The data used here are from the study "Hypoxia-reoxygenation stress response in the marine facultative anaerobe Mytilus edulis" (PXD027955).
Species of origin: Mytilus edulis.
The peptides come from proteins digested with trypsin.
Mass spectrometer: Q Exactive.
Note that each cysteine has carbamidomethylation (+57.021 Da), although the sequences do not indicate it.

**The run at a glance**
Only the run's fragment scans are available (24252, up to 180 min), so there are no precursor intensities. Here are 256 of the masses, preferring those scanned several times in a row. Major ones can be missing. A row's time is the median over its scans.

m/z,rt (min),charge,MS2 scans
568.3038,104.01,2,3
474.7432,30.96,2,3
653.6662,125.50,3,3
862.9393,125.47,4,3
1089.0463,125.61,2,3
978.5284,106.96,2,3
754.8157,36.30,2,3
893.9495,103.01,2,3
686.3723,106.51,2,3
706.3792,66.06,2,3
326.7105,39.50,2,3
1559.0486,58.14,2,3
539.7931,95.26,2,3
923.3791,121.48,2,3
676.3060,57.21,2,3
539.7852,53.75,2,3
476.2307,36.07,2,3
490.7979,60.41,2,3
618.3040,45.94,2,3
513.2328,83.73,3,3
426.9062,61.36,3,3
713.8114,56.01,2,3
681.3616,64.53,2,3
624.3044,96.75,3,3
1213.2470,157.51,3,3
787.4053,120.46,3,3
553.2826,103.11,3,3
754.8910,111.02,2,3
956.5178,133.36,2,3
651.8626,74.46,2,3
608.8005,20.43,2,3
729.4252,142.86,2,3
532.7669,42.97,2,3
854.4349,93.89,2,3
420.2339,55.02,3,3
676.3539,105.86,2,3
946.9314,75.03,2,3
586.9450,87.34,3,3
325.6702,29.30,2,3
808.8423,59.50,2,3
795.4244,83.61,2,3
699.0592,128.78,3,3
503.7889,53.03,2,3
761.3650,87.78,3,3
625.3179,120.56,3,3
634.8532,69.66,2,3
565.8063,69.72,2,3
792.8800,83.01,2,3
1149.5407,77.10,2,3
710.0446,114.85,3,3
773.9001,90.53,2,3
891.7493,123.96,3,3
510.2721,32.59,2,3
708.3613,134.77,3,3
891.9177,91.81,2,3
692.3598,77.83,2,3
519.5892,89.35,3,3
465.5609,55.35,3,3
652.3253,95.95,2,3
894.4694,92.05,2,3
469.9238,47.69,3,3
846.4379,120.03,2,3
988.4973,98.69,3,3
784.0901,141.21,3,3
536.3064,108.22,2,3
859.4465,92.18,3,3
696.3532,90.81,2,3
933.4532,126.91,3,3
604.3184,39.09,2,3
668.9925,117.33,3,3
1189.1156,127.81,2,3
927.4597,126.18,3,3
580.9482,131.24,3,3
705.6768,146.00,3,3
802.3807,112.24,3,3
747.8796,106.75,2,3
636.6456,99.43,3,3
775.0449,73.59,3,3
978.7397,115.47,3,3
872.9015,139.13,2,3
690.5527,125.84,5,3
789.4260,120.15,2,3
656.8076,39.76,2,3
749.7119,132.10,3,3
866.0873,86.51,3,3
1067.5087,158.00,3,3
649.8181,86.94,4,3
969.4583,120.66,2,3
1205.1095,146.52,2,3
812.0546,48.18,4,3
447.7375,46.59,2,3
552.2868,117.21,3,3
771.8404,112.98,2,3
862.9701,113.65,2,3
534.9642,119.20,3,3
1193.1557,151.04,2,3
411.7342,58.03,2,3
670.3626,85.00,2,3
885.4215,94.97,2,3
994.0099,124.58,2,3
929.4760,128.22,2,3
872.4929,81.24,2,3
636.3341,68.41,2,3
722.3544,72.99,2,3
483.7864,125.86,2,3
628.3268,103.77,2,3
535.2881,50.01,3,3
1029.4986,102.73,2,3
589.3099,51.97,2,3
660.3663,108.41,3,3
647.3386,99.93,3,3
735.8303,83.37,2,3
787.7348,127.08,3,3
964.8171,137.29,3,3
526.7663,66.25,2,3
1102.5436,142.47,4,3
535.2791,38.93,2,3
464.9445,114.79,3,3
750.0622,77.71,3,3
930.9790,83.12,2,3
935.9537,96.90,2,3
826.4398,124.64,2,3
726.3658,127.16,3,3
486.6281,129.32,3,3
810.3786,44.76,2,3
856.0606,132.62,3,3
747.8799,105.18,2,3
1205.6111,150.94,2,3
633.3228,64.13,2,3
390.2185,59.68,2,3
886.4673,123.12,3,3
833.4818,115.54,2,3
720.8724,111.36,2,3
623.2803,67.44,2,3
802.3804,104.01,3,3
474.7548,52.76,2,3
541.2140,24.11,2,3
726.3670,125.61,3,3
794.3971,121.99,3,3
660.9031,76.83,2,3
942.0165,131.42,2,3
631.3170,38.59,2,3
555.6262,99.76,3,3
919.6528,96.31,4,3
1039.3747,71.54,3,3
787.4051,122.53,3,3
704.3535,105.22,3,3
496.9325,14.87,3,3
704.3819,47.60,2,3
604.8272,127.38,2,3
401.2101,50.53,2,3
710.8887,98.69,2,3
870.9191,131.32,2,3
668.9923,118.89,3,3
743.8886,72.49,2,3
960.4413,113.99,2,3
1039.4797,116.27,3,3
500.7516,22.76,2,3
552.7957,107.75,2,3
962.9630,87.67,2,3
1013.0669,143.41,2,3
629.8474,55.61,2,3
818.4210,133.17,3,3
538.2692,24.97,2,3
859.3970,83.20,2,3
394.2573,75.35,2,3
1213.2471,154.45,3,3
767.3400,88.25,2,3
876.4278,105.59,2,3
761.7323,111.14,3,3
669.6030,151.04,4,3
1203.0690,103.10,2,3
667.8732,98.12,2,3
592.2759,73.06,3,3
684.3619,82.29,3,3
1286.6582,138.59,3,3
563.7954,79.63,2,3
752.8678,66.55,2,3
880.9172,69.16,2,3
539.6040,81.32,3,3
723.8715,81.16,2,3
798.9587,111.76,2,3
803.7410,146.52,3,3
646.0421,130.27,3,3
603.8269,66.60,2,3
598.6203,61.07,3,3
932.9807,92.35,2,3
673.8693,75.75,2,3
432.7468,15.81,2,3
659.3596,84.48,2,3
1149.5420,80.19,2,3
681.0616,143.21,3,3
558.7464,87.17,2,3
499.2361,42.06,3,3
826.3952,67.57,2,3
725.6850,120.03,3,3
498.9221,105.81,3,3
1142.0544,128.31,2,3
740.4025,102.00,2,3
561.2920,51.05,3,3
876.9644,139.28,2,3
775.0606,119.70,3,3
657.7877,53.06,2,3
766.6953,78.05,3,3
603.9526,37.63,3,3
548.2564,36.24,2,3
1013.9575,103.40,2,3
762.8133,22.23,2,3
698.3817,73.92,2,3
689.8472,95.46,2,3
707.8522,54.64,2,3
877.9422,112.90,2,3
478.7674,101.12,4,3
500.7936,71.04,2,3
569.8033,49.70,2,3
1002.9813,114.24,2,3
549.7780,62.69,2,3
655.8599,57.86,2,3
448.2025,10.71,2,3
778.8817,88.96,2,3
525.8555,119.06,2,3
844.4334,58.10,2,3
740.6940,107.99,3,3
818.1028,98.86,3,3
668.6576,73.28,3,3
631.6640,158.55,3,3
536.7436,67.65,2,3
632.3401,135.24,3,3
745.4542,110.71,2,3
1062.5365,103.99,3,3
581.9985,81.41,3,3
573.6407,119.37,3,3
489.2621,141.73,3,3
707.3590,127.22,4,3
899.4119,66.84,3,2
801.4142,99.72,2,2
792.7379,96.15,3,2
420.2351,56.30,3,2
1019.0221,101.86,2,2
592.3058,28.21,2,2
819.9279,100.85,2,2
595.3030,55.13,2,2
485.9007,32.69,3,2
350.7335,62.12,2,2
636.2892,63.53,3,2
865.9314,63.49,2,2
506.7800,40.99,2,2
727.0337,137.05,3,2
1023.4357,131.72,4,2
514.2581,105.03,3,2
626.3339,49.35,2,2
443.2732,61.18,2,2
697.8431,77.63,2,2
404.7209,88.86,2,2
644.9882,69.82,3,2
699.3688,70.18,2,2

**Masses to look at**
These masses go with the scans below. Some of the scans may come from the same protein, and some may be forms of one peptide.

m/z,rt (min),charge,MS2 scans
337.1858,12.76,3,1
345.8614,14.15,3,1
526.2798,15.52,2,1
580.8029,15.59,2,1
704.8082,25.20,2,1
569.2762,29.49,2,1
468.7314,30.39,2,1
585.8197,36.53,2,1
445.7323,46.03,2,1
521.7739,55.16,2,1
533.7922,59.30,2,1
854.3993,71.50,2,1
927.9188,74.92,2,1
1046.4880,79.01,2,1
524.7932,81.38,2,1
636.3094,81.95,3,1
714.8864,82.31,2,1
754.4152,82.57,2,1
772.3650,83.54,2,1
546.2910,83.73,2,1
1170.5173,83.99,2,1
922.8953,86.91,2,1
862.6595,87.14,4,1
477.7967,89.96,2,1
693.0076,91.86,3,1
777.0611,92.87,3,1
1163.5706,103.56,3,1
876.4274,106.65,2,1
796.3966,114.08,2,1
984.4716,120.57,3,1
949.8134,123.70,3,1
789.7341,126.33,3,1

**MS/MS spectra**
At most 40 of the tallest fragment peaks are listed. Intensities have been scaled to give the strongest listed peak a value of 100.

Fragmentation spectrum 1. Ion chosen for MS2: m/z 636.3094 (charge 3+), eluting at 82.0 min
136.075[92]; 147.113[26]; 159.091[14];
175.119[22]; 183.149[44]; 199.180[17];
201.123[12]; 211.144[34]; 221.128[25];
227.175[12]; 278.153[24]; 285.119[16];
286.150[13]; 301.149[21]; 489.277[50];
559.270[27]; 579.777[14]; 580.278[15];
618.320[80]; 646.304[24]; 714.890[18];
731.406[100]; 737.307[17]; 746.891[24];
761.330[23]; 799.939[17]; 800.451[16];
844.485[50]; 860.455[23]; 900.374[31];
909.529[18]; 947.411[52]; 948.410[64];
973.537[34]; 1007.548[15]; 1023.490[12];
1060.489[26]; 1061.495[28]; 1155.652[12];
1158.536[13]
Peptide call: YEKDSNYYLLESVQR
Assignment confidence: near certain, 99%
Could also be: none
From: Glutamate dehydrogenase (MEDL_31120, A0A8S3S6K6)
Identified fragments: 136.075: immonium Y, 175.119: y1, 199.180: internal LL-CO, 227.175: internal LL, 286.150: y2-NH3, 301.149: y5-NH3 2+, 489.277: y4, 618.320: y5, 731.406: y6, 737.307: b6, 844.485: y7, 900.374: b7, 1007.548: y8

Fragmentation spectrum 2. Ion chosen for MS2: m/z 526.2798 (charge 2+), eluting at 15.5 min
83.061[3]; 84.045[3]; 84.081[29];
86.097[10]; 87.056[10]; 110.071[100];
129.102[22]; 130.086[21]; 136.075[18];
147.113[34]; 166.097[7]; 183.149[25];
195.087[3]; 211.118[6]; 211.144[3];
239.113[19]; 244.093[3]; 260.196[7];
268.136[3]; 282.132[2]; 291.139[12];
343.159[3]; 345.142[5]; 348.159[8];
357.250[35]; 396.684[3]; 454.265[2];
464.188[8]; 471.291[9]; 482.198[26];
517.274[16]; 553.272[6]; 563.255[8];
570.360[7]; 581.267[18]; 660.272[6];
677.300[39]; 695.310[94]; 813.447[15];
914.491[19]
Peptide call: HTNEVNPIK
Assignment confidence: near certain, 99%
Could also be: none
From: VWFA domain-containing protein (MEDL_41568, A0A8S3T3Z8)
Identified fragments: 84.045: immonium E-H2O, 84.081: immonium K-NH3, 86.097: immonium L/I, 87.056: immonium N, 110.071: immonium H, 129.102: y1-H2O, 130.086: y1-NH3, 147.113: y1, 183.149: internal PI-CO, 211.118: a2, 211.144: internal PI, 239.113: b2, 244.093: internal NE, 260.196: y2, 282.132: b5-H2O 2+, 291.139: b5 2+, 343.159: internal NEV, 345.142: internal TNE, 348.159: b6 2+, 357.250: y3, 396.684: b7 2+, 454.265: y4-NH3, 464.188: b4-H2O, 471.291: y4, 482.198: b4, 517.274: prec-H2O 2+, 553.272: a5, 563.255: b5-H2O, 570.360: y5, 581.267: b5, 677.300: b6-H2O, 695.310: b6, 813.447: y7, 914.491: y8

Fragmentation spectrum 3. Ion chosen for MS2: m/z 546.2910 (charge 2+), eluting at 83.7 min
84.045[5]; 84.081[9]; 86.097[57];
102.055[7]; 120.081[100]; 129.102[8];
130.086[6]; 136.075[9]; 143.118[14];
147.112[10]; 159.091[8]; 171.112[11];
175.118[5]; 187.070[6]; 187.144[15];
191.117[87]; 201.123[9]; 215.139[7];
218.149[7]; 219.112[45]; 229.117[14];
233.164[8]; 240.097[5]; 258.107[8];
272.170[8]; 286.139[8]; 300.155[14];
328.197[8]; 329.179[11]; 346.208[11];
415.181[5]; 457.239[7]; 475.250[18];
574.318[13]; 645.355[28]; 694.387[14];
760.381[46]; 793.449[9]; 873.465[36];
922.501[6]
Peptide call: AFLDAVEQAK
Assignment confidence: near certain, 99%
Could also be: none
From: TROVE2 (MEDL_31790, A0A8S3SBJ0)
Identified fragments: 84.045: immonium E-H2O, 84.081: immonium K-NH3, 86.097: immonium L/I, 102.055: immonium E, 120.081: immonium F, 129.102: y1-H2O, 130.086: y1-NH3, 143.118: internal AV-CO, 147.112: y1, 171.112: internal AV, 187.070: internal DA, 191.117: a2, 201.123: y2-NH3, 218.149: y2, 219.112: b2, 229.117: internal LD, 240.097: internal EQ-H2O, 258.107: internal EQ, 286.139: internal DAV, 300.155: internal LDA, 328.197: y3-H2O, 329.179: y3-NH3, 346.208: y3, 415.181: internal DAVE, 457.239: y4-H2O, 475.250: y4, 574.318: y5, 645.355: y6, 760.381: y7, 873.465: y8

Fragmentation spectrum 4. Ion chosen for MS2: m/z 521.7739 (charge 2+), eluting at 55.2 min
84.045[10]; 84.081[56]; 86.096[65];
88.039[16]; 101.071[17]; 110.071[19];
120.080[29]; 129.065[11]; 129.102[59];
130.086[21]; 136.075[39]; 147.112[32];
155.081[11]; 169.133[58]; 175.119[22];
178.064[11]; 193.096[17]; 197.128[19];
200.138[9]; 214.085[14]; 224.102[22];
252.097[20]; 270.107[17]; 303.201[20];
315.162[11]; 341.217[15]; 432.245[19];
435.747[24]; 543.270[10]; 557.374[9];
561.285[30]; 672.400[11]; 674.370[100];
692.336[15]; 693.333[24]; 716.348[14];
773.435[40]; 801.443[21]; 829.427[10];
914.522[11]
Peptide call: DGPVLEEGVK
Assignment confidence: near certain, 99%
Could also be: none
From: Succinate dehydrogenase [ubiquinone] flavoprotein subunit, mitochondrial (MEDL_41764, A0A8S3TEG9)
Identified fragments: 84.045: immonium E-H2O, 84.081: immonium K-NH3, 86.096: immonium L/I, 88.039: a1, 129.102: y1-H2O, 130.086: y1-NH3, 147.112: y1, 155.081: internal GP, 169.133: internal PV-CO, 197.128: internal PV, 252.097: b3-H2O, 270.107: b3, 303.201: y3, 432.245: y4, 435.747: y8 2+, 543.270: y5-H2O, 561.285: y5, 674.370: y6, 773.435: y7

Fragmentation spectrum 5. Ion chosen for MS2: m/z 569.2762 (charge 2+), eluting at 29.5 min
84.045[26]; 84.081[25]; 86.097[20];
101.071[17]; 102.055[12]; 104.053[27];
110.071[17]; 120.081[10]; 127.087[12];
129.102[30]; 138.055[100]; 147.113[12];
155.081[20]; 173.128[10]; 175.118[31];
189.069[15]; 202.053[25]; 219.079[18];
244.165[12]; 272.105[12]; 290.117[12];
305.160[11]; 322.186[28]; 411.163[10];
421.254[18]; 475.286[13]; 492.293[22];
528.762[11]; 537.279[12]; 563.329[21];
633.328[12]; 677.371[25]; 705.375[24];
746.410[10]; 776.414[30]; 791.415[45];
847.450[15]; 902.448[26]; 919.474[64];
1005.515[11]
Peptide call: AM(+15.99)QNNAAVFR
Assignment confidence: near certain, 99%
Could also be: none
From: Succinate dehydrogenase [ubiquinone] flavoprotein subunit, mitochondrial (MEDL_41764, A0A8S3TEG9)
Identified fragments: 84.045: immonium Q-NH3, 101.071: immonium Q, 104.053: immonium M, 120.081: immonium F, 155.081: b2-CH4SO, 175.118: y1, 219.079: b2, 305.160: y2-NH3, 322.186: y2, 421.254: y3, 492.293: y4, 537.279: prec-CH4SO 2+, 563.329: y5, 677.371: y6, 791.415: y7, 902.448: y8-NH3, 919.474: y8
Likely co-fragmented peptide: MGTAATESQLK, 2+, precursor 568.79. Ions: 147.113: y1, 189.069: b2, 290.117: b3, 475.286: y4, 705.375: y6, 776.414: y7, 847.450: y8, 1005.515: y10

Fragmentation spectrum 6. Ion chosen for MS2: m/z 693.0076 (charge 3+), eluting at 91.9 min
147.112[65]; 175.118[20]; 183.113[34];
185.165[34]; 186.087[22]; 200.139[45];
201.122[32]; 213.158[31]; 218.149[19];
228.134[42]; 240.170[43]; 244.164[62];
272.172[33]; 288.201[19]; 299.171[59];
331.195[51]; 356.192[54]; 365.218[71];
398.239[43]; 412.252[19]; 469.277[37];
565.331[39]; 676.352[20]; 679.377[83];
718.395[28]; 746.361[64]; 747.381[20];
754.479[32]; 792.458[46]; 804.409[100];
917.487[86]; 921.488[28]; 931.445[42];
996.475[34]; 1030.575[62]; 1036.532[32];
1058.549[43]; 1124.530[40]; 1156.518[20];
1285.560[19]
Peptide call: NAIIVFSDGEVNAGTQEPSK at M+1
Assignment confidence: likely, 75%
Could also be: NAIIVFSDGEVN(+0.98)AGTQEPSK [long shot, 10%]
Either deamidation, or the instrument picked a heavier isotope.
From: VWFA domain-containing protein (MEDL_41568, A0A8S3T3Z8)
Identified fragments, assuming the first: 147.112: y1, 186.087: b2, 299.171: b3, 331.195: y3, 412.252: b4, 746.361: y7, 931.445: y9

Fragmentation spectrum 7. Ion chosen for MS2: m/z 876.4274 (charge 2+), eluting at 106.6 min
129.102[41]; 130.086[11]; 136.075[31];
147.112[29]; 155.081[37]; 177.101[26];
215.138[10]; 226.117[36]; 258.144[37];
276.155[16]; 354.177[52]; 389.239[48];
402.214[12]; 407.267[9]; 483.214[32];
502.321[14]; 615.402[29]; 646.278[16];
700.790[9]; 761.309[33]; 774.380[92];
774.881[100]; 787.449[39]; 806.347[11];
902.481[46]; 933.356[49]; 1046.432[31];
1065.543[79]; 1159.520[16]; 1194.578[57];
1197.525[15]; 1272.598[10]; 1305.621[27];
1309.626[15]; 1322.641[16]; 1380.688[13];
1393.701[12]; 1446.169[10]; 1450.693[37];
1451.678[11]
Peptide call: GFPGAQEYDGDLLLEK
Assignment confidence: near certain, 99%
Could also be: none
From: Glutamate dehydrogenase (MEDL_31120, A0A8S3S6K6)
Identified fragments: 129.102: y1-H2O, 130.086: y1-NH3, 136.075: immonium Y, 147.112: y1, 155.081: internal PG, 177.101: a2, 226.117: internal PGA, 258.144: y2-H2O, 276.155: y2, 354.177: internal PGAQ, 389.239: y3, 502.321: y4, 615.402: y5, 646.278: internal PGAQEY, 774.380: y14 2+, 774.881: y14 2+ isotope, 787.449: y7, 902.481: y8, 1065.543: y9, 1194.578: y10, 1305.621: y11-NH3, 1322.641: y11, 1450.693: y13

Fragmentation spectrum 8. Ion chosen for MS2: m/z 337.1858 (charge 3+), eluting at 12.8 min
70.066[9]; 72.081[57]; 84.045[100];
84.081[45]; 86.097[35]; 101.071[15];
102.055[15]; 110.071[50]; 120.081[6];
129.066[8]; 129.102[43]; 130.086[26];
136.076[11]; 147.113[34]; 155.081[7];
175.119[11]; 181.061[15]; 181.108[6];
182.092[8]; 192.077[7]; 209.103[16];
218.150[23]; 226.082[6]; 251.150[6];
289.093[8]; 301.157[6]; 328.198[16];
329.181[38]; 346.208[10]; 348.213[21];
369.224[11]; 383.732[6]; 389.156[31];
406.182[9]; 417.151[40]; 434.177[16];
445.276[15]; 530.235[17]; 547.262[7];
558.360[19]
Peptide call: ENAHLVQAK
Assignment confidence: near certain, 99%
Could also be: none
From: Glutamate dehydrogenase (MEDL_31120, A0A8S3S6K6)
Identified fragments: 72.081: immonium V, 84.045: immonium E-H2O, 84.081: immonium K-NH3, 86.097: immonium L/I, 101.071: immonium Q, 102.055: a1, 110.071: immonium H, 129.102: y1-H2O, 130.086: y1-NH3, 147.113: y1, 181.108: internal AH-CO, 209.103: internal AH, 218.150: y2, 226.082: b2-H2O, 251.150: internal HL, 328.198: y3-H2O, 329.181: y3-NH3, 346.208: y3, 348.213: y6 2+, 383.732: y7 2+, 434.177: b4-H2O, 445.276: y4, 547.262: b5-H2O, 558.360: y5

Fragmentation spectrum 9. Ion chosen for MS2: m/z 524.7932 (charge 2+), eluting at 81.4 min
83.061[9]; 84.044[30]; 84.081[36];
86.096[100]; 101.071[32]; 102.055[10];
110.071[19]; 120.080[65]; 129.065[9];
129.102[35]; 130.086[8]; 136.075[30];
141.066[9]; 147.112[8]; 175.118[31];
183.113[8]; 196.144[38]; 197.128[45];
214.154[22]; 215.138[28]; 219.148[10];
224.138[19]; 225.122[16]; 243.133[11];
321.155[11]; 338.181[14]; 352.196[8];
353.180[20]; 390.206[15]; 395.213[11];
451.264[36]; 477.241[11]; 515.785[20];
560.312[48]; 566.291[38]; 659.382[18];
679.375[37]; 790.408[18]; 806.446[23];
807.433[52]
Peptide call: QLQLDLYR
Assignment confidence: very likely, 90%
Could also be: none
Identified fragments: 84.044: immonium Q-NH3, 86.096: immonium L/I, 101.071: a1, 136.075: immonium Y, 175.118: y1, 214.154: a2, 224.138: b2-H2O, 225.122: b2-NH3, 321.155: y2-NH3, 338.181: y2, 352.196: b3-H2O, 353.180: b3-NH3, 395.213: y6-H2O 2+, 451.264: y3, 515.785: prec-H2O 2+, 566.291: y4, 679.375: y5, 790.408: y6-NH3, 807.433: y6

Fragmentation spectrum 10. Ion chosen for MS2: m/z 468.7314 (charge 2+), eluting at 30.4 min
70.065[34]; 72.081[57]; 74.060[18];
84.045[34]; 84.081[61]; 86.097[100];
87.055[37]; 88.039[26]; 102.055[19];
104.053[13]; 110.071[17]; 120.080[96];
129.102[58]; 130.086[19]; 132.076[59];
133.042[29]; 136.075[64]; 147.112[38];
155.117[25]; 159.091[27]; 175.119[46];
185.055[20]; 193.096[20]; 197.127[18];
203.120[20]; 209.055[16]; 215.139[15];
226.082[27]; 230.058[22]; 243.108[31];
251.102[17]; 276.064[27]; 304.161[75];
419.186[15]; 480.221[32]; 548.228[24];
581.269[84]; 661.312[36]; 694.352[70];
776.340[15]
Peptide call: NQLTSMSR
Assignment confidence: near certain, 99%
Could also be: none
From: Eukaryotic translation initiation factor 3 subunit A (MEDL_7714, A0A8S3QB53)
Identified fragments: 74.060: immonium T, 84.045: immonium Q-NH3, 86.097: immonium L/I, 87.055: a1, 104.053: immonium M, 175.119: y1, 226.082: b2-NH3, 243.108: b2, 480.221: y4, 581.269: y5, 694.352: y6
Likely co-fragmented peptide: CDLEDER, 2+, precursor 468.69. Ions: 276.064: b2, 304.161: y2, 419.186: y3, 548.228: y4, 661.312: y5, 776.340: y6

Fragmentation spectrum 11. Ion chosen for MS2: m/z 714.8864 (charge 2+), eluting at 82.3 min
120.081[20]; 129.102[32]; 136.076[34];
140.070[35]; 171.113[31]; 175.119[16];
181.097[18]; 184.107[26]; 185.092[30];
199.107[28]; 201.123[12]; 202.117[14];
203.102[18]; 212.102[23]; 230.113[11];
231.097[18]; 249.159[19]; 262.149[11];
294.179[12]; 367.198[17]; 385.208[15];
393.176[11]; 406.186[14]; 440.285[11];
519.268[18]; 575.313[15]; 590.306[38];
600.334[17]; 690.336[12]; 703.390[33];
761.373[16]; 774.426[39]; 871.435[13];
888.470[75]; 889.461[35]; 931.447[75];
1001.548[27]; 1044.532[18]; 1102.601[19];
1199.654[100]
Peptide call: QTPTINALAICAR
Assignment confidence: likely, 70%
Could also be: QTPTLNALAICAR [long shot, 30%]
These differ only by I and L, which have the same mass.
From: TROVE2 (MEDL_31790, A0A8S3SBJ0)
Identified fragments, assuming the first: 171.113: internal TP-CO, 175.119: y1, 181.097: internal TP-H2O, 199.107: internal TP, 202.117: a2, 212.102: b2-H2O, 230.113: b2, 406.186: y3, 519.268: y4, 590.306: y5, 600.334: y11 2+, 703.390: y6, 774.426: y7, 888.470: y8, 1001.548: y9, 1102.601: y10, 1199.654: y11

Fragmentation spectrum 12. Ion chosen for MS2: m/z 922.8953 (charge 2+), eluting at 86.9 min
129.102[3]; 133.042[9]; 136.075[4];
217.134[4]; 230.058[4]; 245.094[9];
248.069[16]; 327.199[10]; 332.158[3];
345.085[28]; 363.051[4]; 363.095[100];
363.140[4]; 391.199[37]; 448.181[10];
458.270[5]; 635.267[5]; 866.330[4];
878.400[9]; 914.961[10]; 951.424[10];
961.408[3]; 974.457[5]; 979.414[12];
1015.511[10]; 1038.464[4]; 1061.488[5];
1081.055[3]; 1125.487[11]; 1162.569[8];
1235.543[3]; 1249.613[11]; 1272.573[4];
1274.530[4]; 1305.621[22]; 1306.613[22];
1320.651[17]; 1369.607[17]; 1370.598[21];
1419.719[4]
Peptide call: CSDLPFSSTDCALPM(+15.99)K
Assignment confidence: near certain, 99%
Could also be: none
From: TROVE2 (MEDL_31790, A0A8S3SBJ0)
Identified fragments: 129.102: y1-H2O, 133.042: a1, 230.058: b2-H2O, 245.094: internal PM(+15.99), 248.069: b2, 327.199: y3-CH4SO, 332.158: internal PFS, 345.085: b3-H2O, 363.095: b3, 391.199: y3, 635.267: internal PFSSTD, 951.424: y8, 974.457: y9-CH4SO, 1038.464: y9, 1061.488: y10-CH4SO, 1125.487: y10, 1369.607: y12

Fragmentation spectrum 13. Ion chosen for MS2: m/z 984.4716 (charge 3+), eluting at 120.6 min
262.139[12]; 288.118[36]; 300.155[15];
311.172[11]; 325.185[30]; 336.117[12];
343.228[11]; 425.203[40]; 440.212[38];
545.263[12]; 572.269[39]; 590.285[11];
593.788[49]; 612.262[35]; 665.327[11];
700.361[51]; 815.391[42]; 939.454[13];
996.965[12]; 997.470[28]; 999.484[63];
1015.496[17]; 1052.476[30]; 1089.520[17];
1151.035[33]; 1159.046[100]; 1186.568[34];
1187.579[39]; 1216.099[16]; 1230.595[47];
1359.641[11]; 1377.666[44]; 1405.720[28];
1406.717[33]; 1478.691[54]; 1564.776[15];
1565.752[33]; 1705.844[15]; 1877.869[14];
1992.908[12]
Peptide call: FSTGELPVQDGDNLTFSQTVDKFYDK
Assignment confidence: near certain, 99%
Could also be: none
From: Glutamate dehydrogenase (MEDL_31120, A0A8S3S6K6)
Identified fragments: 262.139: y2, 288.118: internal TGE, 300.155: internal GEL, 325.185: internal PVQ, 425.203: y3, 440.212: internal PVQD, 572.269: y4, 612.262: internal PVQDGD, 700.361: y5, 815.391: y6, 939.454: y16 2+, 996.965: y17 2+, 997.470: y17 2+ isotope, 1015.496: y8, 1052.476: y18-NH3 2+, 1159.046: y20 2+, 1230.595: y10, 1359.641: y11-H2O, 1377.666: y11, 1478.691: y12, 1705.844: y14, 1877.869: y16, 1992.908: y17

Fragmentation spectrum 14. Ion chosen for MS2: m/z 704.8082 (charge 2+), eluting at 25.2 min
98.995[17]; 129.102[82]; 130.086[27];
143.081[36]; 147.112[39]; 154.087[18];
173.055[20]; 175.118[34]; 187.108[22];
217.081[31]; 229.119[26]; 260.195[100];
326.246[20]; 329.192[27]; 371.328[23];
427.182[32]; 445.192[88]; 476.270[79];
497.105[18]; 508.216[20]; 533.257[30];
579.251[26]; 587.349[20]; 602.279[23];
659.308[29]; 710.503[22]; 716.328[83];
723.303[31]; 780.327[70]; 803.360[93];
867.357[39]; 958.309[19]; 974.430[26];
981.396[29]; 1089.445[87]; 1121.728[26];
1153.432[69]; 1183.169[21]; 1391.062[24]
Peptide call: AALDGNSGGSADAM(+15.99)R
Assignment confidence: near certain, 99%
Could also be: none
From: VWFA domain-containing protein (MEDL_41568, A0A8S3T3Z8)
Identified fragments: 143.081: b2, 175.118: y1, 329.192: y3-CH4SO, 508.216: y4, 579.251: y5, 659.308: y7-CH4SO, 716.328: y8-CH4SO, 723.303: y7, 780.327: y8, 803.360: y9-CH4SO, 867.357: y9, 981.396: y10, 1089.445: y12-CH4SO

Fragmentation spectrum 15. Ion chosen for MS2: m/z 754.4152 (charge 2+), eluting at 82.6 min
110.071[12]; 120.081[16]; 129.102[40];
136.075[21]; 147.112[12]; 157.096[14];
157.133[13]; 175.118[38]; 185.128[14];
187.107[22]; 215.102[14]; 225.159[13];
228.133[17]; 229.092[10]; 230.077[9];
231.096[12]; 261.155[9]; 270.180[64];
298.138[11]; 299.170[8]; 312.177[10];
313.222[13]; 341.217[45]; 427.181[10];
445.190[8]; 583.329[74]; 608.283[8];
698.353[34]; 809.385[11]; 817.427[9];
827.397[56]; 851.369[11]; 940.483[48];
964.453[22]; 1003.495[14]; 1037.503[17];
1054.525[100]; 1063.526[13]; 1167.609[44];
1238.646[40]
Peptide call: GVIALNLEDGTIHR
Assignment confidence: near certain, 99%
Could also be: none
From: Succinate dehydrogenase [ubiquinone] flavoprotein subunit, mitochondrial (MEDL_41764, A0A8S3TEG9)
Identified fragments: 110.071: immonium H, 129.102: a2, 157.096: b2, 157.133: internal IA-CO, 175.118: y1, 185.128: internal IA, 228.133: internal LN, 270.180: b3, 299.170: internal ALN, 312.177: y2, 313.222: a4, 341.217: b4, 583.329: y5, 698.353: y6, 809.385: y7-H2O, 827.397: y7, 940.483: y8, 1037.503: y9-NH3, 1054.525: y9, 1167.609: y10, 1238.646: y11

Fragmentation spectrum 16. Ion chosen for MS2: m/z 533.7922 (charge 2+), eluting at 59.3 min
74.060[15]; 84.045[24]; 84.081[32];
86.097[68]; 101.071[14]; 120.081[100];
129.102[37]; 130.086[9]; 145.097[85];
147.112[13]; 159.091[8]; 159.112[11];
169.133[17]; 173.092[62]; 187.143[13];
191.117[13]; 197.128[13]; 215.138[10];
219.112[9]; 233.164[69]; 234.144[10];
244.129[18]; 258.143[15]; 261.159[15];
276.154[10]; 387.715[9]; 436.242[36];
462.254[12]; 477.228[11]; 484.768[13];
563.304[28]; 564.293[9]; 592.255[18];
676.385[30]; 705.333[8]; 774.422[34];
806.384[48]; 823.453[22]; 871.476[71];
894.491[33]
Peptide call: TAAFITSVEK
Assignment confidence: near certain, 99%
Could also be: none
From: Glutamate dehydrogenase (MEDL_31120, A0A8S3S6K6)
Identified fragments: 74.060: a1, 84.045: immonium E-H2O, 84.081: immonium K-NH3, 86.097: immonium L/I, 120.081: immonium F, 129.102: y1-H2O, 130.086: y1-NH3, 145.097: a2, 147.112: y1, 173.092: b2, 187.143: internal IT-CO, 191.117: internal AF-CO, 197.128: internal IT-H2O, 215.138: internal IT, 219.112: internal AF, 233.164: internal FI-CO, 244.129: b3, 258.143: y2-H2O, 261.159: internal FI, 276.154: y2, 462.254: y4, 563.304: y5, 676.385: y6, 823.453: y7, 894.491: y8

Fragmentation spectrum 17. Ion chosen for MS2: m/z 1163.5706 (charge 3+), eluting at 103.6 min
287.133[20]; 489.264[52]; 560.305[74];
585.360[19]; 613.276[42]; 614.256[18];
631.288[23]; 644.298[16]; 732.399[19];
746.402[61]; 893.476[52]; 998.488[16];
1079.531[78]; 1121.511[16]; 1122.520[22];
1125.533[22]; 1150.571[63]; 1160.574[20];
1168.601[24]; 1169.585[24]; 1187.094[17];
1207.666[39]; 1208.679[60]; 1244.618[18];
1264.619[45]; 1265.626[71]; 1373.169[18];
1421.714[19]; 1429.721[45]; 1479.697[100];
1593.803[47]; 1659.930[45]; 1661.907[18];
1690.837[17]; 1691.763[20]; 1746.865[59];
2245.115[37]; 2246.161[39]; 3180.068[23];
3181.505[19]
Peptide call: none found

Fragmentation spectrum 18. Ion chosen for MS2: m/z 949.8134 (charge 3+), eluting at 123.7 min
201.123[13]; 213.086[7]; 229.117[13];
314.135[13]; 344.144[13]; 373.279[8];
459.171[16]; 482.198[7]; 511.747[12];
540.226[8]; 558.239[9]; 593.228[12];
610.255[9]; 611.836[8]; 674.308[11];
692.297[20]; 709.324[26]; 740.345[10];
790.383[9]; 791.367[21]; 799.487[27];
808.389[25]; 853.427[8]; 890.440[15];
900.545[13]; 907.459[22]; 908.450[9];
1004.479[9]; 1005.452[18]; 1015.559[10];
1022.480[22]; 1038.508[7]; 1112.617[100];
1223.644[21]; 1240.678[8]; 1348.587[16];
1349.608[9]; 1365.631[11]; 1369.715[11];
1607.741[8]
Peptide call: QESHQVVVDIDDLEQPDTPESLLLK
Assignment confidence: near certain, 99%
Could also be: none
From: Eukaryotic translation initiation factor 3 subunit A (MEDL_7714, A0A8S3QB53)
Identified fragments: 201.123: internal SL, 213.086: internal PD, 229.117: internal DI, 314.135: internal PDT, 344.144: internal DID, 373.279: y3, 459.171: internal DIDD, 482.198: b4, 511.747: b9 2+, 540.226: internal PDTPE, 593.228: b5-NH3, 610.255: b5, 611.836: y11-H2O 2+, 674.308: b12-H2O 2+, 692.297: b6-NH3, 709.324: b6, 790.383: b7-H2O, 791.367: b7-NH3, 799.487: y7, 808.389: b7, 890.440: b8-NH3, 900.545: y8, 907.459: b8, 1004.479: b9-H2O, 1005.452: b9-NH3, 1015.559: y9, 1022.480: b9, 1112.617: y10, 1223.644: y11-NH3, 1240.678: y11, 1348.587: b12-NH3, 1365.631: b12, 1369.715: y12, 1607.741: b14

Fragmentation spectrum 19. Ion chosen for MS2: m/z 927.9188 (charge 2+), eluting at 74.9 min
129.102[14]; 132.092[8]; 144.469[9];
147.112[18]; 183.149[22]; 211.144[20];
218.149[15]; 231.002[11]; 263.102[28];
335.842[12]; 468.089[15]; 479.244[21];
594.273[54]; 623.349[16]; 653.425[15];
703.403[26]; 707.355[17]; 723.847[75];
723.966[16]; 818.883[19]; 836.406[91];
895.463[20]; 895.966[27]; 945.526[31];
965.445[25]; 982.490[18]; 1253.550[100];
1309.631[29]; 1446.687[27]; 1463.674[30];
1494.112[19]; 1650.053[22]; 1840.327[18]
Peptide call: FDEPLSNSEEIDSSSAK
Assignment confidence: near certain, 99%
Could also be: none
From: Fatty acyl-CoA reductase (MEDL_39053, A0A8S3T3I4)
Identified fragments: 129.102: y1-H2O, 147.112: y1, 183.149: internal PL-CO, 211.144: internal PL, 218.149: y2, 263.102: b2, 479.244: y5, 594.273: y6, 707.355: y7, 836.406: y8, 965.445: y9, 1253.550: y12, 1463.674: y14

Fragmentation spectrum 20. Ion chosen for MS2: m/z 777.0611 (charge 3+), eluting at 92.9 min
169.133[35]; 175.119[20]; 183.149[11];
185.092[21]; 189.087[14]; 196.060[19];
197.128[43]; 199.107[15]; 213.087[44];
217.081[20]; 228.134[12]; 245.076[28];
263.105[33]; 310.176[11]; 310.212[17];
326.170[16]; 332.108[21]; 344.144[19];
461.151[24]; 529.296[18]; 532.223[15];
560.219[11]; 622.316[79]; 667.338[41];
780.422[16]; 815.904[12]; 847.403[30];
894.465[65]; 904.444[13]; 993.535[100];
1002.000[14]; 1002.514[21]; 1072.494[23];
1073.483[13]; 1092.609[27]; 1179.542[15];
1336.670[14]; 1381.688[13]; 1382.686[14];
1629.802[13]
Peptide call: DPIPVLPTVHYNM(+15.99)GGVPTNYK at M+1
Assignment confidence: very likely, 85%
Could also be: none
From: Succinate dehydrogenase [ubiquinone] flavoprotein subunit, mitochondrial (MEDL_41764, A0A8S3TEG9)
Identified fragments: 185.092: a2, 213.087: b2, 310.176: y2, 310.212: internal IPV, 326.170: b3, 622.316: y5, 847.403: y15 2+, 1002.000: y18 2+, 1629.802: y15-CH4SO

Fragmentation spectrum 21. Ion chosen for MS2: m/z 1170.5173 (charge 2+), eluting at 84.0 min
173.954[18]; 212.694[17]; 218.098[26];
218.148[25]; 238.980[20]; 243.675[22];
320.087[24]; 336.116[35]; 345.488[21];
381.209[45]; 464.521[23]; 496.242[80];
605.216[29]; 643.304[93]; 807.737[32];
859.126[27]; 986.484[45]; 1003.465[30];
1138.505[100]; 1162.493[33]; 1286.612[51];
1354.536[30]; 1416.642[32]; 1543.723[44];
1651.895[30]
Peptide call: YGDM(+15.99)ADKQETAQTEIFDYAK
Assignment confidence: very likely, 90%
Could also be: none
From: VWFA domain-containing protein (MEDL_41568, A0A8S3T3Z8)
Identified fragments: 218.148: y2, 320.087: internal GDM(+15.99), 336.116: b3, 381.209: y3, 496.242: y4, 605.216: b6-CH4SO, 643.304: y5, 986.484: y8, 1138.505: prec-CH4SO 2+, 1162.493: b11-CH4SO, 1286.612: y11, 1354.536: b12, 1543.723: y13

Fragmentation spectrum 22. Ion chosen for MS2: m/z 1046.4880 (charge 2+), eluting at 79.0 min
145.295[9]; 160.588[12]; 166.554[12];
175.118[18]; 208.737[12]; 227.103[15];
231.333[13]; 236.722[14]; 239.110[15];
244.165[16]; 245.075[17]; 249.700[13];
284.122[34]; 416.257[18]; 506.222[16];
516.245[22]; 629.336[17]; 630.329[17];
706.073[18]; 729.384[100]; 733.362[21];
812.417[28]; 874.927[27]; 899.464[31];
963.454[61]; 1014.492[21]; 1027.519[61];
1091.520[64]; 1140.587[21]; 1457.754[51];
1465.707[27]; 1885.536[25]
Peptide call: EDVPEGPYIQSM(+15.99)PSEQIR at M+1
Assignment confidence: very likely, 90%
Could also be: none
From: Eukaryotic translation initiation factor 3 subunit A (MEDL_7714, A0A8S3QB53)
Identified fragments: 175.118: y1, 245.075: b2, 284.122: internal PEG, 416.257: y3, 729.384: y6, 812.417: y7-CH4SO, 963.454: y8, 1091.520: y9, 1140.587: y10-CH4SO

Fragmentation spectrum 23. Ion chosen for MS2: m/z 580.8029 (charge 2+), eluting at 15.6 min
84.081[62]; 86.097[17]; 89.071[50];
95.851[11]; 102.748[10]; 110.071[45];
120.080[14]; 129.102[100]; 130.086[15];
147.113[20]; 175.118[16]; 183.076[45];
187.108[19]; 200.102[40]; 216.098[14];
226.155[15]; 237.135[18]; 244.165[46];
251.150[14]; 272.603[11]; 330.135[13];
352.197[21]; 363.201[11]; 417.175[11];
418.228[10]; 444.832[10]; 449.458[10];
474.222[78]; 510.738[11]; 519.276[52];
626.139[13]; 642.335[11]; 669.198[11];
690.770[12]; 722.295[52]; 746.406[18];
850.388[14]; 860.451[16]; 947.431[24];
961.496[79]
Peptide call: AQTNNITSSPK
Assignment confidence: very likely, 90%
Could also be: none
From: SKAP2 (MEDL_21052, A0A8S3RJ73)
Identified fragments: 84.081: immonium K-NH3, 86.097: immonium L/I, 129.102: y1-H2O, 130.086: y1-NH3, 147.113: y1, 183.076: b2-NH3, 200.102: b2, 226.155: y2-H2O, 244.165: y2, 418.228: y4, 519.276: y5, 746.406: y7, 860.451: y8, 961.496: y9

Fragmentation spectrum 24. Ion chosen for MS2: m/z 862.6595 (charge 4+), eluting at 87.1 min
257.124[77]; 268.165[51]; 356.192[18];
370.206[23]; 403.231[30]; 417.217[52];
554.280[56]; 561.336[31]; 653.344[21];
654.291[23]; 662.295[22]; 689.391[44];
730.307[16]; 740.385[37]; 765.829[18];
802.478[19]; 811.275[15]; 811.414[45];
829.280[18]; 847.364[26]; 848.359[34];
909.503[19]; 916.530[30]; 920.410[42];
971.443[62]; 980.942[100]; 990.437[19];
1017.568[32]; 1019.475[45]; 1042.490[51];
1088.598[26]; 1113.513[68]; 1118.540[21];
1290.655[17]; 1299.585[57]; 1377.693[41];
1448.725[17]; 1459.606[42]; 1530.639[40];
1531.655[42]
Peptide call: GQAIVYNDGKDQVVPGLYACGEAACASVHGANR
Assignment confidence: very likely, 90%
Could also be: none
From: Succinate dehydrogenase [ubiquinone] flavoprotein subunit, mitochondrial (MEDL_41764, A0A8S3TEG9)
Identified fragments: 257.124: b3, 268.165: internal PGL, 370.206: b4, 417.217: y4, 554.280: y5, 653.344: y6, 654.291: y19 3+, 662.295: internal PGLYAC, 730.307: y14 2+, 740.385: y7, 765.829: y15 2+, 811.414: y8, 847.364: y16 2+, 971.443: y9, 980.942: y19 2+, 1042.490: y10, 1113.513: y11, 1299.585: y13, 1459.606: y14, 1530.639: y15, 1531.655: y15 isotope
Likely co-fragmented peptide: SCFGM(+15.99)TEPNVASSDATNIQSSIVR, 3+, precursor 863.06. Ions: 561.336: y5, 689.391: y6, 802.478: y7, 829.280: b7, 1017.568: y9, 1088.598: y10, 1290.655: y12, 1377.693: y13, 1448.725: y14

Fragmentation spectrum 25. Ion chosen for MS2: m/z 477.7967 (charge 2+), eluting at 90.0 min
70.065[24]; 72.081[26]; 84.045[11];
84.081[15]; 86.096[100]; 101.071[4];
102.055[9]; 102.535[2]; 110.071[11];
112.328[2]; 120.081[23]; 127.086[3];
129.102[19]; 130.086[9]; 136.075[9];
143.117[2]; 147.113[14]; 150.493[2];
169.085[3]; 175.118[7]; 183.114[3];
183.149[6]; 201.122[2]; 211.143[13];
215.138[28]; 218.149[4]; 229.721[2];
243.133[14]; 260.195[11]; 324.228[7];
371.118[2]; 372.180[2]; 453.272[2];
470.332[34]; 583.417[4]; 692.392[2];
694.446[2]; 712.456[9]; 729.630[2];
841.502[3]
Peptide call: LEEIPLLK
Assignment confidence: near certain, 99%
Could also be: none
From: Eukaryotic translation initiation factor 3 subunit A (MEDL_7714, A0A8S3QB53)
Identified fragments: 70.065: immonium P, 84.045: immonium E-H2O, 84.081: immonium K-NH3, 86.096: immonium L/I, 102.055: immonium E, 129.102: y1-H2O, 130.086: y1-NH3, 147.113: y1, 183.149: internal IP-CO, 211.143: internal IP, 215.138: a2, 243.133: b2, 260.195: y2, 324.228: internal IPL, 372.180: b3, 453.272: internal EIPL, 470.332: y4, 583.417: y5, 694.446: y6-H2O, 712.456: y6, 841.502: y7

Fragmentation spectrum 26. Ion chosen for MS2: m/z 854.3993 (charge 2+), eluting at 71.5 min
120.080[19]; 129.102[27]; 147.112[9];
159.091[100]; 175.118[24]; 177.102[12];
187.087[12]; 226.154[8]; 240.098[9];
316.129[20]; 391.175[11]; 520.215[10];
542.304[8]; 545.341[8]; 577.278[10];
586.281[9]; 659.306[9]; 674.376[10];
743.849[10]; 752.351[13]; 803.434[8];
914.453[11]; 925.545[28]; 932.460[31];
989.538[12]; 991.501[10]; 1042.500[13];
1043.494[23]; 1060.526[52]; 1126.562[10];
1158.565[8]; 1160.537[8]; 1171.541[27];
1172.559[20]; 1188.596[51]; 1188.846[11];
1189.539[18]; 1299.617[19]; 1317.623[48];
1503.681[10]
Peptide call: GFWEQQEEERIEK
Assignment confidence: near certain, 99%
Could also be: none
From: Eukaryotic translation initiation factor 3 subunit A (MEDL_7714, A0A8S3QB53)
Identified fragments: 120.080: immonium F, 129.102: y1-H2O, 147.112: y1, 159.091: immonium W, 177.102: a2, 187.087: b2-H2O, 316.129: internal WE, 391.175: b3, 520.215: b4, 545.341: y4, 586.281: y9-NH3 2+, 659.306: y10 2+, 674.376: y5, 743.849: y11-NH3 2+, 752.351: y11 2+, 803.434: y6, 914.453: y7-H2O, 932.460: y7, 1042.500: y8-H2O, 1043.494: y8-NH3, 1060.526: y8, 1171.541: y9-NH3, 1188.596: y9, 1299.617: y10-H2O, 1317.623: y10, 1503.681: y11

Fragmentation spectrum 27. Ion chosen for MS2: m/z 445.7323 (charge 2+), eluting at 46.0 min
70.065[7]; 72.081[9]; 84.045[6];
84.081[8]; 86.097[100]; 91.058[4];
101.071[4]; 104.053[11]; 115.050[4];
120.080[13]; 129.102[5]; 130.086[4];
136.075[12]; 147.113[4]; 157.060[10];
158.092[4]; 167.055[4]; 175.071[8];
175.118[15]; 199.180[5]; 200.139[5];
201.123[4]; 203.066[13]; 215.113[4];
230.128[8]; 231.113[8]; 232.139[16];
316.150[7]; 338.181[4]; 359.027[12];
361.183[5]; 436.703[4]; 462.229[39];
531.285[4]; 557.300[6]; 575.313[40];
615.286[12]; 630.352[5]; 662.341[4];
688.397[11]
Peptide call: SDILTEGR
Assignment confidence: near certain, 99%
Could also be: none
From: VWFA domain-containing protein (MEDL_41568, A0A8S3T3Z8)
Identified fragments: 84.045: immonium E-H2O, 86.097: immonium L/I, 158.092: y1-NH3, 175.071: a2, 175.118: y1, 203.066: b2, 215.113: y2-NH3, 232.139: y2, 316.150: b3, 361.183: y3, 462.229: y4, 557.300: y5-H2O, 575.313: y5, 688.397: y6

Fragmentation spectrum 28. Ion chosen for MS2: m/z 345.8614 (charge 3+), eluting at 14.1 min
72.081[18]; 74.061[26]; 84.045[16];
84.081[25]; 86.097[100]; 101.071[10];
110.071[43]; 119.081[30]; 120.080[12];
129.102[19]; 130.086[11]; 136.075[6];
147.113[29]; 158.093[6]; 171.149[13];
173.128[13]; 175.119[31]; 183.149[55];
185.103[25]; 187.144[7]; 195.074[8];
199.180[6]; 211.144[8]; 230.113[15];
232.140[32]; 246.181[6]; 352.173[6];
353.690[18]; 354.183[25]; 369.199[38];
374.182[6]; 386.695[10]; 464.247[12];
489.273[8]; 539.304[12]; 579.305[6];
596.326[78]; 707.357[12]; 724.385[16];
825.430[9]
Peptide call: PITQGGIHGR
Assignment confidence: near certain, 99%
Could also be: none
From: Glutamate dehydrogenase (MEDL_31120, A0A8S3S6K6)
Identified fragments: 74.061: immonium T, 84.045: immonium Q-NH3, 86.097: immonium L/I, 101.071: immonium Q, 110.071: immonium H, 158.093: y1-NH3, 175.119: y1, 183.149: a2, 185.103: y3 2+, 211.144: b2, 230.113: internal TQ, 232.140: y2, 352.173: y3-NH3, 354.183: y7-NH3 2+, 369.199: y3, 539.304: y5, 579.305: y6-NH3, 596.326: y6, 707.357: y7-NH3, 724.385: y7, 825.430: y8

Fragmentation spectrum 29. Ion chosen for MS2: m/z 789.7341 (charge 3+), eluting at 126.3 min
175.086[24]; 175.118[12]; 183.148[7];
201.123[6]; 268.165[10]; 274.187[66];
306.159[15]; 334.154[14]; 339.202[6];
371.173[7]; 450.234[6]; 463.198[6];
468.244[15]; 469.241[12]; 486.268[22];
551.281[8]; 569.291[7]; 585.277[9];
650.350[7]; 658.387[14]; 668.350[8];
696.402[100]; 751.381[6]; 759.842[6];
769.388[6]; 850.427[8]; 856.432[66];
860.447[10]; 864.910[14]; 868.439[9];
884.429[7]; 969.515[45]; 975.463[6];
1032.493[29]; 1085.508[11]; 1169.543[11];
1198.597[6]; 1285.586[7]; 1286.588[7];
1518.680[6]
Peptide call: EAPGLAETVTDSNILCPLPDVR
Assignment confidence: near certain, 99%
Could also be: none
From: VWFA domain-containing protein (MEDL_41568, A0A8S3T3Z8)
Identified fragments: 175.118: y1, 201.123: internal TV, 268.165: internal PGL, 274.187: y2, 339.202: internal APGL, 371.173: internal LCP, 450.234: b5-H2O, 468.244: b5, 469.241: y4-NH3, 486.268: y4, 569.291: internal PGLAET, 696.402: y6, 856.432: y7, 868.439: b9, 969.515: y8, 1285.586: b13, 1286.588: b13 isotope

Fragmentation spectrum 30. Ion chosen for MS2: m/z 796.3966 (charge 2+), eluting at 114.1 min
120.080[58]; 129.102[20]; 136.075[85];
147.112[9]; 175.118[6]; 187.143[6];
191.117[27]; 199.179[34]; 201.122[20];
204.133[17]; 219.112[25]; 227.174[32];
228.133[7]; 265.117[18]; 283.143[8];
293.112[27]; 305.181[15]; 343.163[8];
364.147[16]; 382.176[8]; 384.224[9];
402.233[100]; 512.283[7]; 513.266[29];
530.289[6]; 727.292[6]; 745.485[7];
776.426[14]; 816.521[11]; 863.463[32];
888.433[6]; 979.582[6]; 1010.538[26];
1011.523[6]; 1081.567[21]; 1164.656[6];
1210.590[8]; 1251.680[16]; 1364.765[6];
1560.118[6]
Peptide call: AFYEAFSFVQPTGK
Assignment confidence: near certain, 99%
Could also be: none
From: TROVE2 (MEDL_31790, A0A8S3SBJ0)
Identified fragments: 120.080: immonium F, 129.102: y1-H2O, 136.075: immonium Y, 147.112: y1, 191.117: a2, 204.133: y2, 219.112: b2, 228.133: internal VQ, 265.117: internal YE-CO, 293.112: internal YE, 305.181: y3, 364.147: internal YEA, 382.176: b3, 384.224: y4-H2O, 402.233: y4, 512.283: y5-H2O, 513.266: y5-NH3, 530.289: y5, 776.426: y7, 863.463: y8, 1010.538: y9, 1081.567: y10, 1210.590: y11

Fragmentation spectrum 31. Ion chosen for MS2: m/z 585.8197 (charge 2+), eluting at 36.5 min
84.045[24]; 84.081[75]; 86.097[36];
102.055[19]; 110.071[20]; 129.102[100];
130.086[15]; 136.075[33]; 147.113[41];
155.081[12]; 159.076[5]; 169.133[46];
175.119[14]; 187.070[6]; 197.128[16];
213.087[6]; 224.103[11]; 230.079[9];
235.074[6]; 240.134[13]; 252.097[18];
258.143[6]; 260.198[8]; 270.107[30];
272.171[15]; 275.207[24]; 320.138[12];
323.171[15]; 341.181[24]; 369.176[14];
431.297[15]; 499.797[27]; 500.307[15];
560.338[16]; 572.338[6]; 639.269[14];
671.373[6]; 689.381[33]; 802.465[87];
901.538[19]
Compared with scan 4, this peptide measures about 128.09 Da heavier. The peaks in common include scan 4's b3 and y1. Shifted by that mass: that scan's y3 to 431.297 (y4 here), y4 to 560.338 (y5 here), y5 to 689.381 (y6 here), y6 to 802.465 (y7 here), y7 to 901.538 (y8 here).
Peptide call: DGPVLEEGVKK
Assignment confidence: near certain, 99%
Could also be: none
From: Succinate dehydrogenase [ubiquinone] flavoprotein subunit, mitochondrial (MEDL_41764, A0A8S3TEG9)
Identified fragments: 84.045: immonium E-H2O, 84.081: immonium K-NH3, 86.097: immonium L/I, 102.055: immonium E, 129.102: y1-H2O, 130.086: y1-NH3, 147.113: y1, 155.081: internal GP, 159.076: internal EG-CO, 169.133: internal PV-CO, 187.070: internal EG, 197.128: internal PV, 252.097: b3-H2O, 270.107: b3, 275.207: y2, 341.181: a4, 369.176: b4, 431.297: y4, 499.797: y9 2+, 560.338: y5, 671.373: y6-H2O, 689.381: y6, 802.465: y7, 901.538: y8

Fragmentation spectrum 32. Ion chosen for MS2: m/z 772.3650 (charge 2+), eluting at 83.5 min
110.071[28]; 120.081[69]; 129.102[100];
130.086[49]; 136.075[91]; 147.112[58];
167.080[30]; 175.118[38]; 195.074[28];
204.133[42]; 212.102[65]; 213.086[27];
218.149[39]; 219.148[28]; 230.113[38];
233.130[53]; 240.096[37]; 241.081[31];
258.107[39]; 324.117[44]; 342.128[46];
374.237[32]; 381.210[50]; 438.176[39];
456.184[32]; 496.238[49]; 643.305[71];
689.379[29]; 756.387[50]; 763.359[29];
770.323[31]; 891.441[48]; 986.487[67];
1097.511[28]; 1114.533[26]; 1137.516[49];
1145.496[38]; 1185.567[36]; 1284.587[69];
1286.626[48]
Compared with scan 21, this peptide measures about 796.30 Da lighter. The peaks in common include scan 21's y2, y3, y4, y5, y8 and y11.
Peptide call: QETAQTEIFDYAK
Assignment confidence: near certain, 99%
Could also be: none
From: VWFA domain-containing protein (MEDL_41568, A0A8S3T3Z8)
Identified fragments: 120.081: immonium F, 129.102: y1-H2O, 130.086: y1-NH3, 136.075: immonium Y, 147.112: y1, 218.149: y2, 230.113: a2, 240.096: b2-H2O, 241.081: b2-NH3, 258.107: b2, 342.128: b3-NH3, 381.210: y3, 496.238: y4, 643.305: y5, 756.387: y6, 763.359: prec-H2O 2+, 770.323: b7-H2O, 986.487: y8, 1097.511: y9-NH3, 1114.533: y9, 1145.496: b10-H2O, 1185.567: y10, 1286.626: y11

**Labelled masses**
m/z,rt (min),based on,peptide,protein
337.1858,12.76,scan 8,ENAHLVQAK,Glutamate dehydrogenase (A0A8S3S6K6)
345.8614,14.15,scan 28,PITQGGIHGR,Glutamate dehydrogenase (A0A8S3S6K6)
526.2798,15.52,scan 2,HTNEVNPIK,VWFA domain-containing protein (A0A8S3T3Z8)
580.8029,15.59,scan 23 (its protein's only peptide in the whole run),AQTNNITSSPK,SKAP2 (A0A8S3RJ73) (rests on one peptide)
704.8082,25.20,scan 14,AALDGNSGGSADAM(+15.99)R,VWFA domain-containing protein (A0A8S3T3Z8)
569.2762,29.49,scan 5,AM(+15.99)QNNAAVFR,"Succinate dehydrogenase [ubiquinone] flavoprotein subunit, mitochondrial (A0A8S3TEG9)"
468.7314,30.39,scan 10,NQLTSMSR,Eukaryotic translation initiation factor 3 subunit A (A0A8S3QB53)
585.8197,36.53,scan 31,DGPVLEEGVKK,"Succinate dehydrogenase [ubiquinone] flavoprotein subunit, mitochondrial (A0A8S3TEG9)"
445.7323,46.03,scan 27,SDILTEGR,VWFA domain-containing protein (A0A8S3T3Z8)
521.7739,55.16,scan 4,DGPVLEEGVK,"Succinate dehydrogenase [ubiquinone] flavoprotein subunit, mitochondrial (A0A8S3TEG9)"
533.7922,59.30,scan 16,TAAFITSVEK,Glutamate dehydrogenase (A0A8S3S6K6)
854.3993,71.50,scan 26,GFWEQQEEERIEK,Eukaryotic translation initiation factor 3 subunit A (A0A8S3QB53)
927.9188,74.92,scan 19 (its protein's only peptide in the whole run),FDEPLSNSEEIDSSSAK,Fatty acyl-CoA reductase (A0A8S3T3I4) (rests on one peptide)
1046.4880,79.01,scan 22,EDVPEGPYIQSM(+15.99)PSEQIR at M+1,Eukaryotic translation initiation factor 3 subunit A (A0A8S3QB53)
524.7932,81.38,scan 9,QLQLDLYR,-
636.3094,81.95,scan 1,YEKDSNYYLLESVQR,Glutamate dehydrogenase (A0A8S3S6K6)
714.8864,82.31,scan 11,QTPTINALAICAR (I or L uncertain),TROVE2 (A0A8S3SBJ0)
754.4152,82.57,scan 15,GVIALNLEDGTIHR,"Succinate dehydrogenase [ubiquinone] flavoprotein subunit, mitochondrial (A0A8S3TEG9)"
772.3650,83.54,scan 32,QETAQTEIFDYAK,VWFA domain-containing protein (A0A8S3T3Z8)
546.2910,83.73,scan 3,AFLDAVEQAK,TROVE2 (A0A8S3SBJ0)
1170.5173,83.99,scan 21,YGDM(+15.99)ADKQETAQTEIFDYAK,VWFA domain-containing protein (A0A8S3T3Z8)
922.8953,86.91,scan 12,CSDLPFSSTDCALPM(+15.99)K,TROVE2 (A0A8S3SBJ0)
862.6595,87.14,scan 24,GQAIVYNDGKDQVVPGLYACGEAACASVHGANR,"Succinate dehydrogenase [ubiquinone] flavoprotein subunit, mitochondrial (A0A8S3TEG9)"
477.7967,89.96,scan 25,LEEIPLLK,Eukaryotic translation initiation factor 3 subunit A (A0A8S3QB53)
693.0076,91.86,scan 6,NAIIVFSDGEVNAGTQEPSK at M+1 (uncertain),VWFA domain-containing protein (A0A8S3T3Z8)
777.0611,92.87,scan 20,DPIPVLPTVHYNM(+15.99)GGVPTNYK at M+1,"Succinate dehydrogenase [ubiquinone] flavoprotein subunit, mitochondrial (A0A8S3TEG9)"
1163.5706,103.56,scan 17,unassigned,-
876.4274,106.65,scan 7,GFPGAQEYDGDLLLEK,Glutamate dehydrogenase (A0A8S3S6K6)
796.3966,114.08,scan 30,AFYEAFSFVQPTGK,TROVE2 (A0A8S3SBJ0)
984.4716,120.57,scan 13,FSTGELPVQDGDNLTFSQTVDKFYDK,Glutamate dehydrogenase (A0A8S3S6K6)
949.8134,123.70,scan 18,QESHQVVVDIDDLEQPDTPESLLLK,Eukaryotic translation initiation factor 3 subunit A (A0A8S3QB53)
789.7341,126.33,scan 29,EAPGLAETVTDSNILCPLPDVR,VWFA domain-containing protein (A0A8S3T3Z8)

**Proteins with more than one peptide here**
- Scans 1, 7, 8, 13, 16 and 28: 6 peptides of Glutamate dehydrogenase (MEDL_31120, A0A8S3S6K6). These scans cover residues 27-52, 235-244, 336-351, 367-375, 434-448 and 512-521 of its 534 residues.
- Scans 2, 6, 14, 21, 27, 29 and 32: 7 peptides of VWFA domain-containing protein (MEDL_41568, A0A8S3T3Z8). These scans cover residues 211-219, 335-354, 526-533, 562-576, 589-608 and 652-673 of its 717 residues.
- Scans 3, 11, 12 and 30: 4 peptides of TROVE2 (MEDL_31790, A0A8S3SBJ0). These scans cover residues 107-119, 243-252, 374-387 and 456-471 of its 640 residues.
- Scans 4, 5, 15, 20, 24 and 31: 6 peptides of Succinate dehydrogenase [ubiquinone] flavoprotein subunit, mitochondrial (MEDL_41764, A0A8S3TEG9). These scans cover residues 236-249, 401-454 and 521-541 of its 681 residues.
- Scans 10, 18, 22, 25 and 26: 5 peptides of Eukaryotic translation initiation factor 3 subunit A (MEDL_7714, A0A8S3QB53). These scans cover residues 106-130, 499-524, 700-707 and 719-731 of its 1227 residues.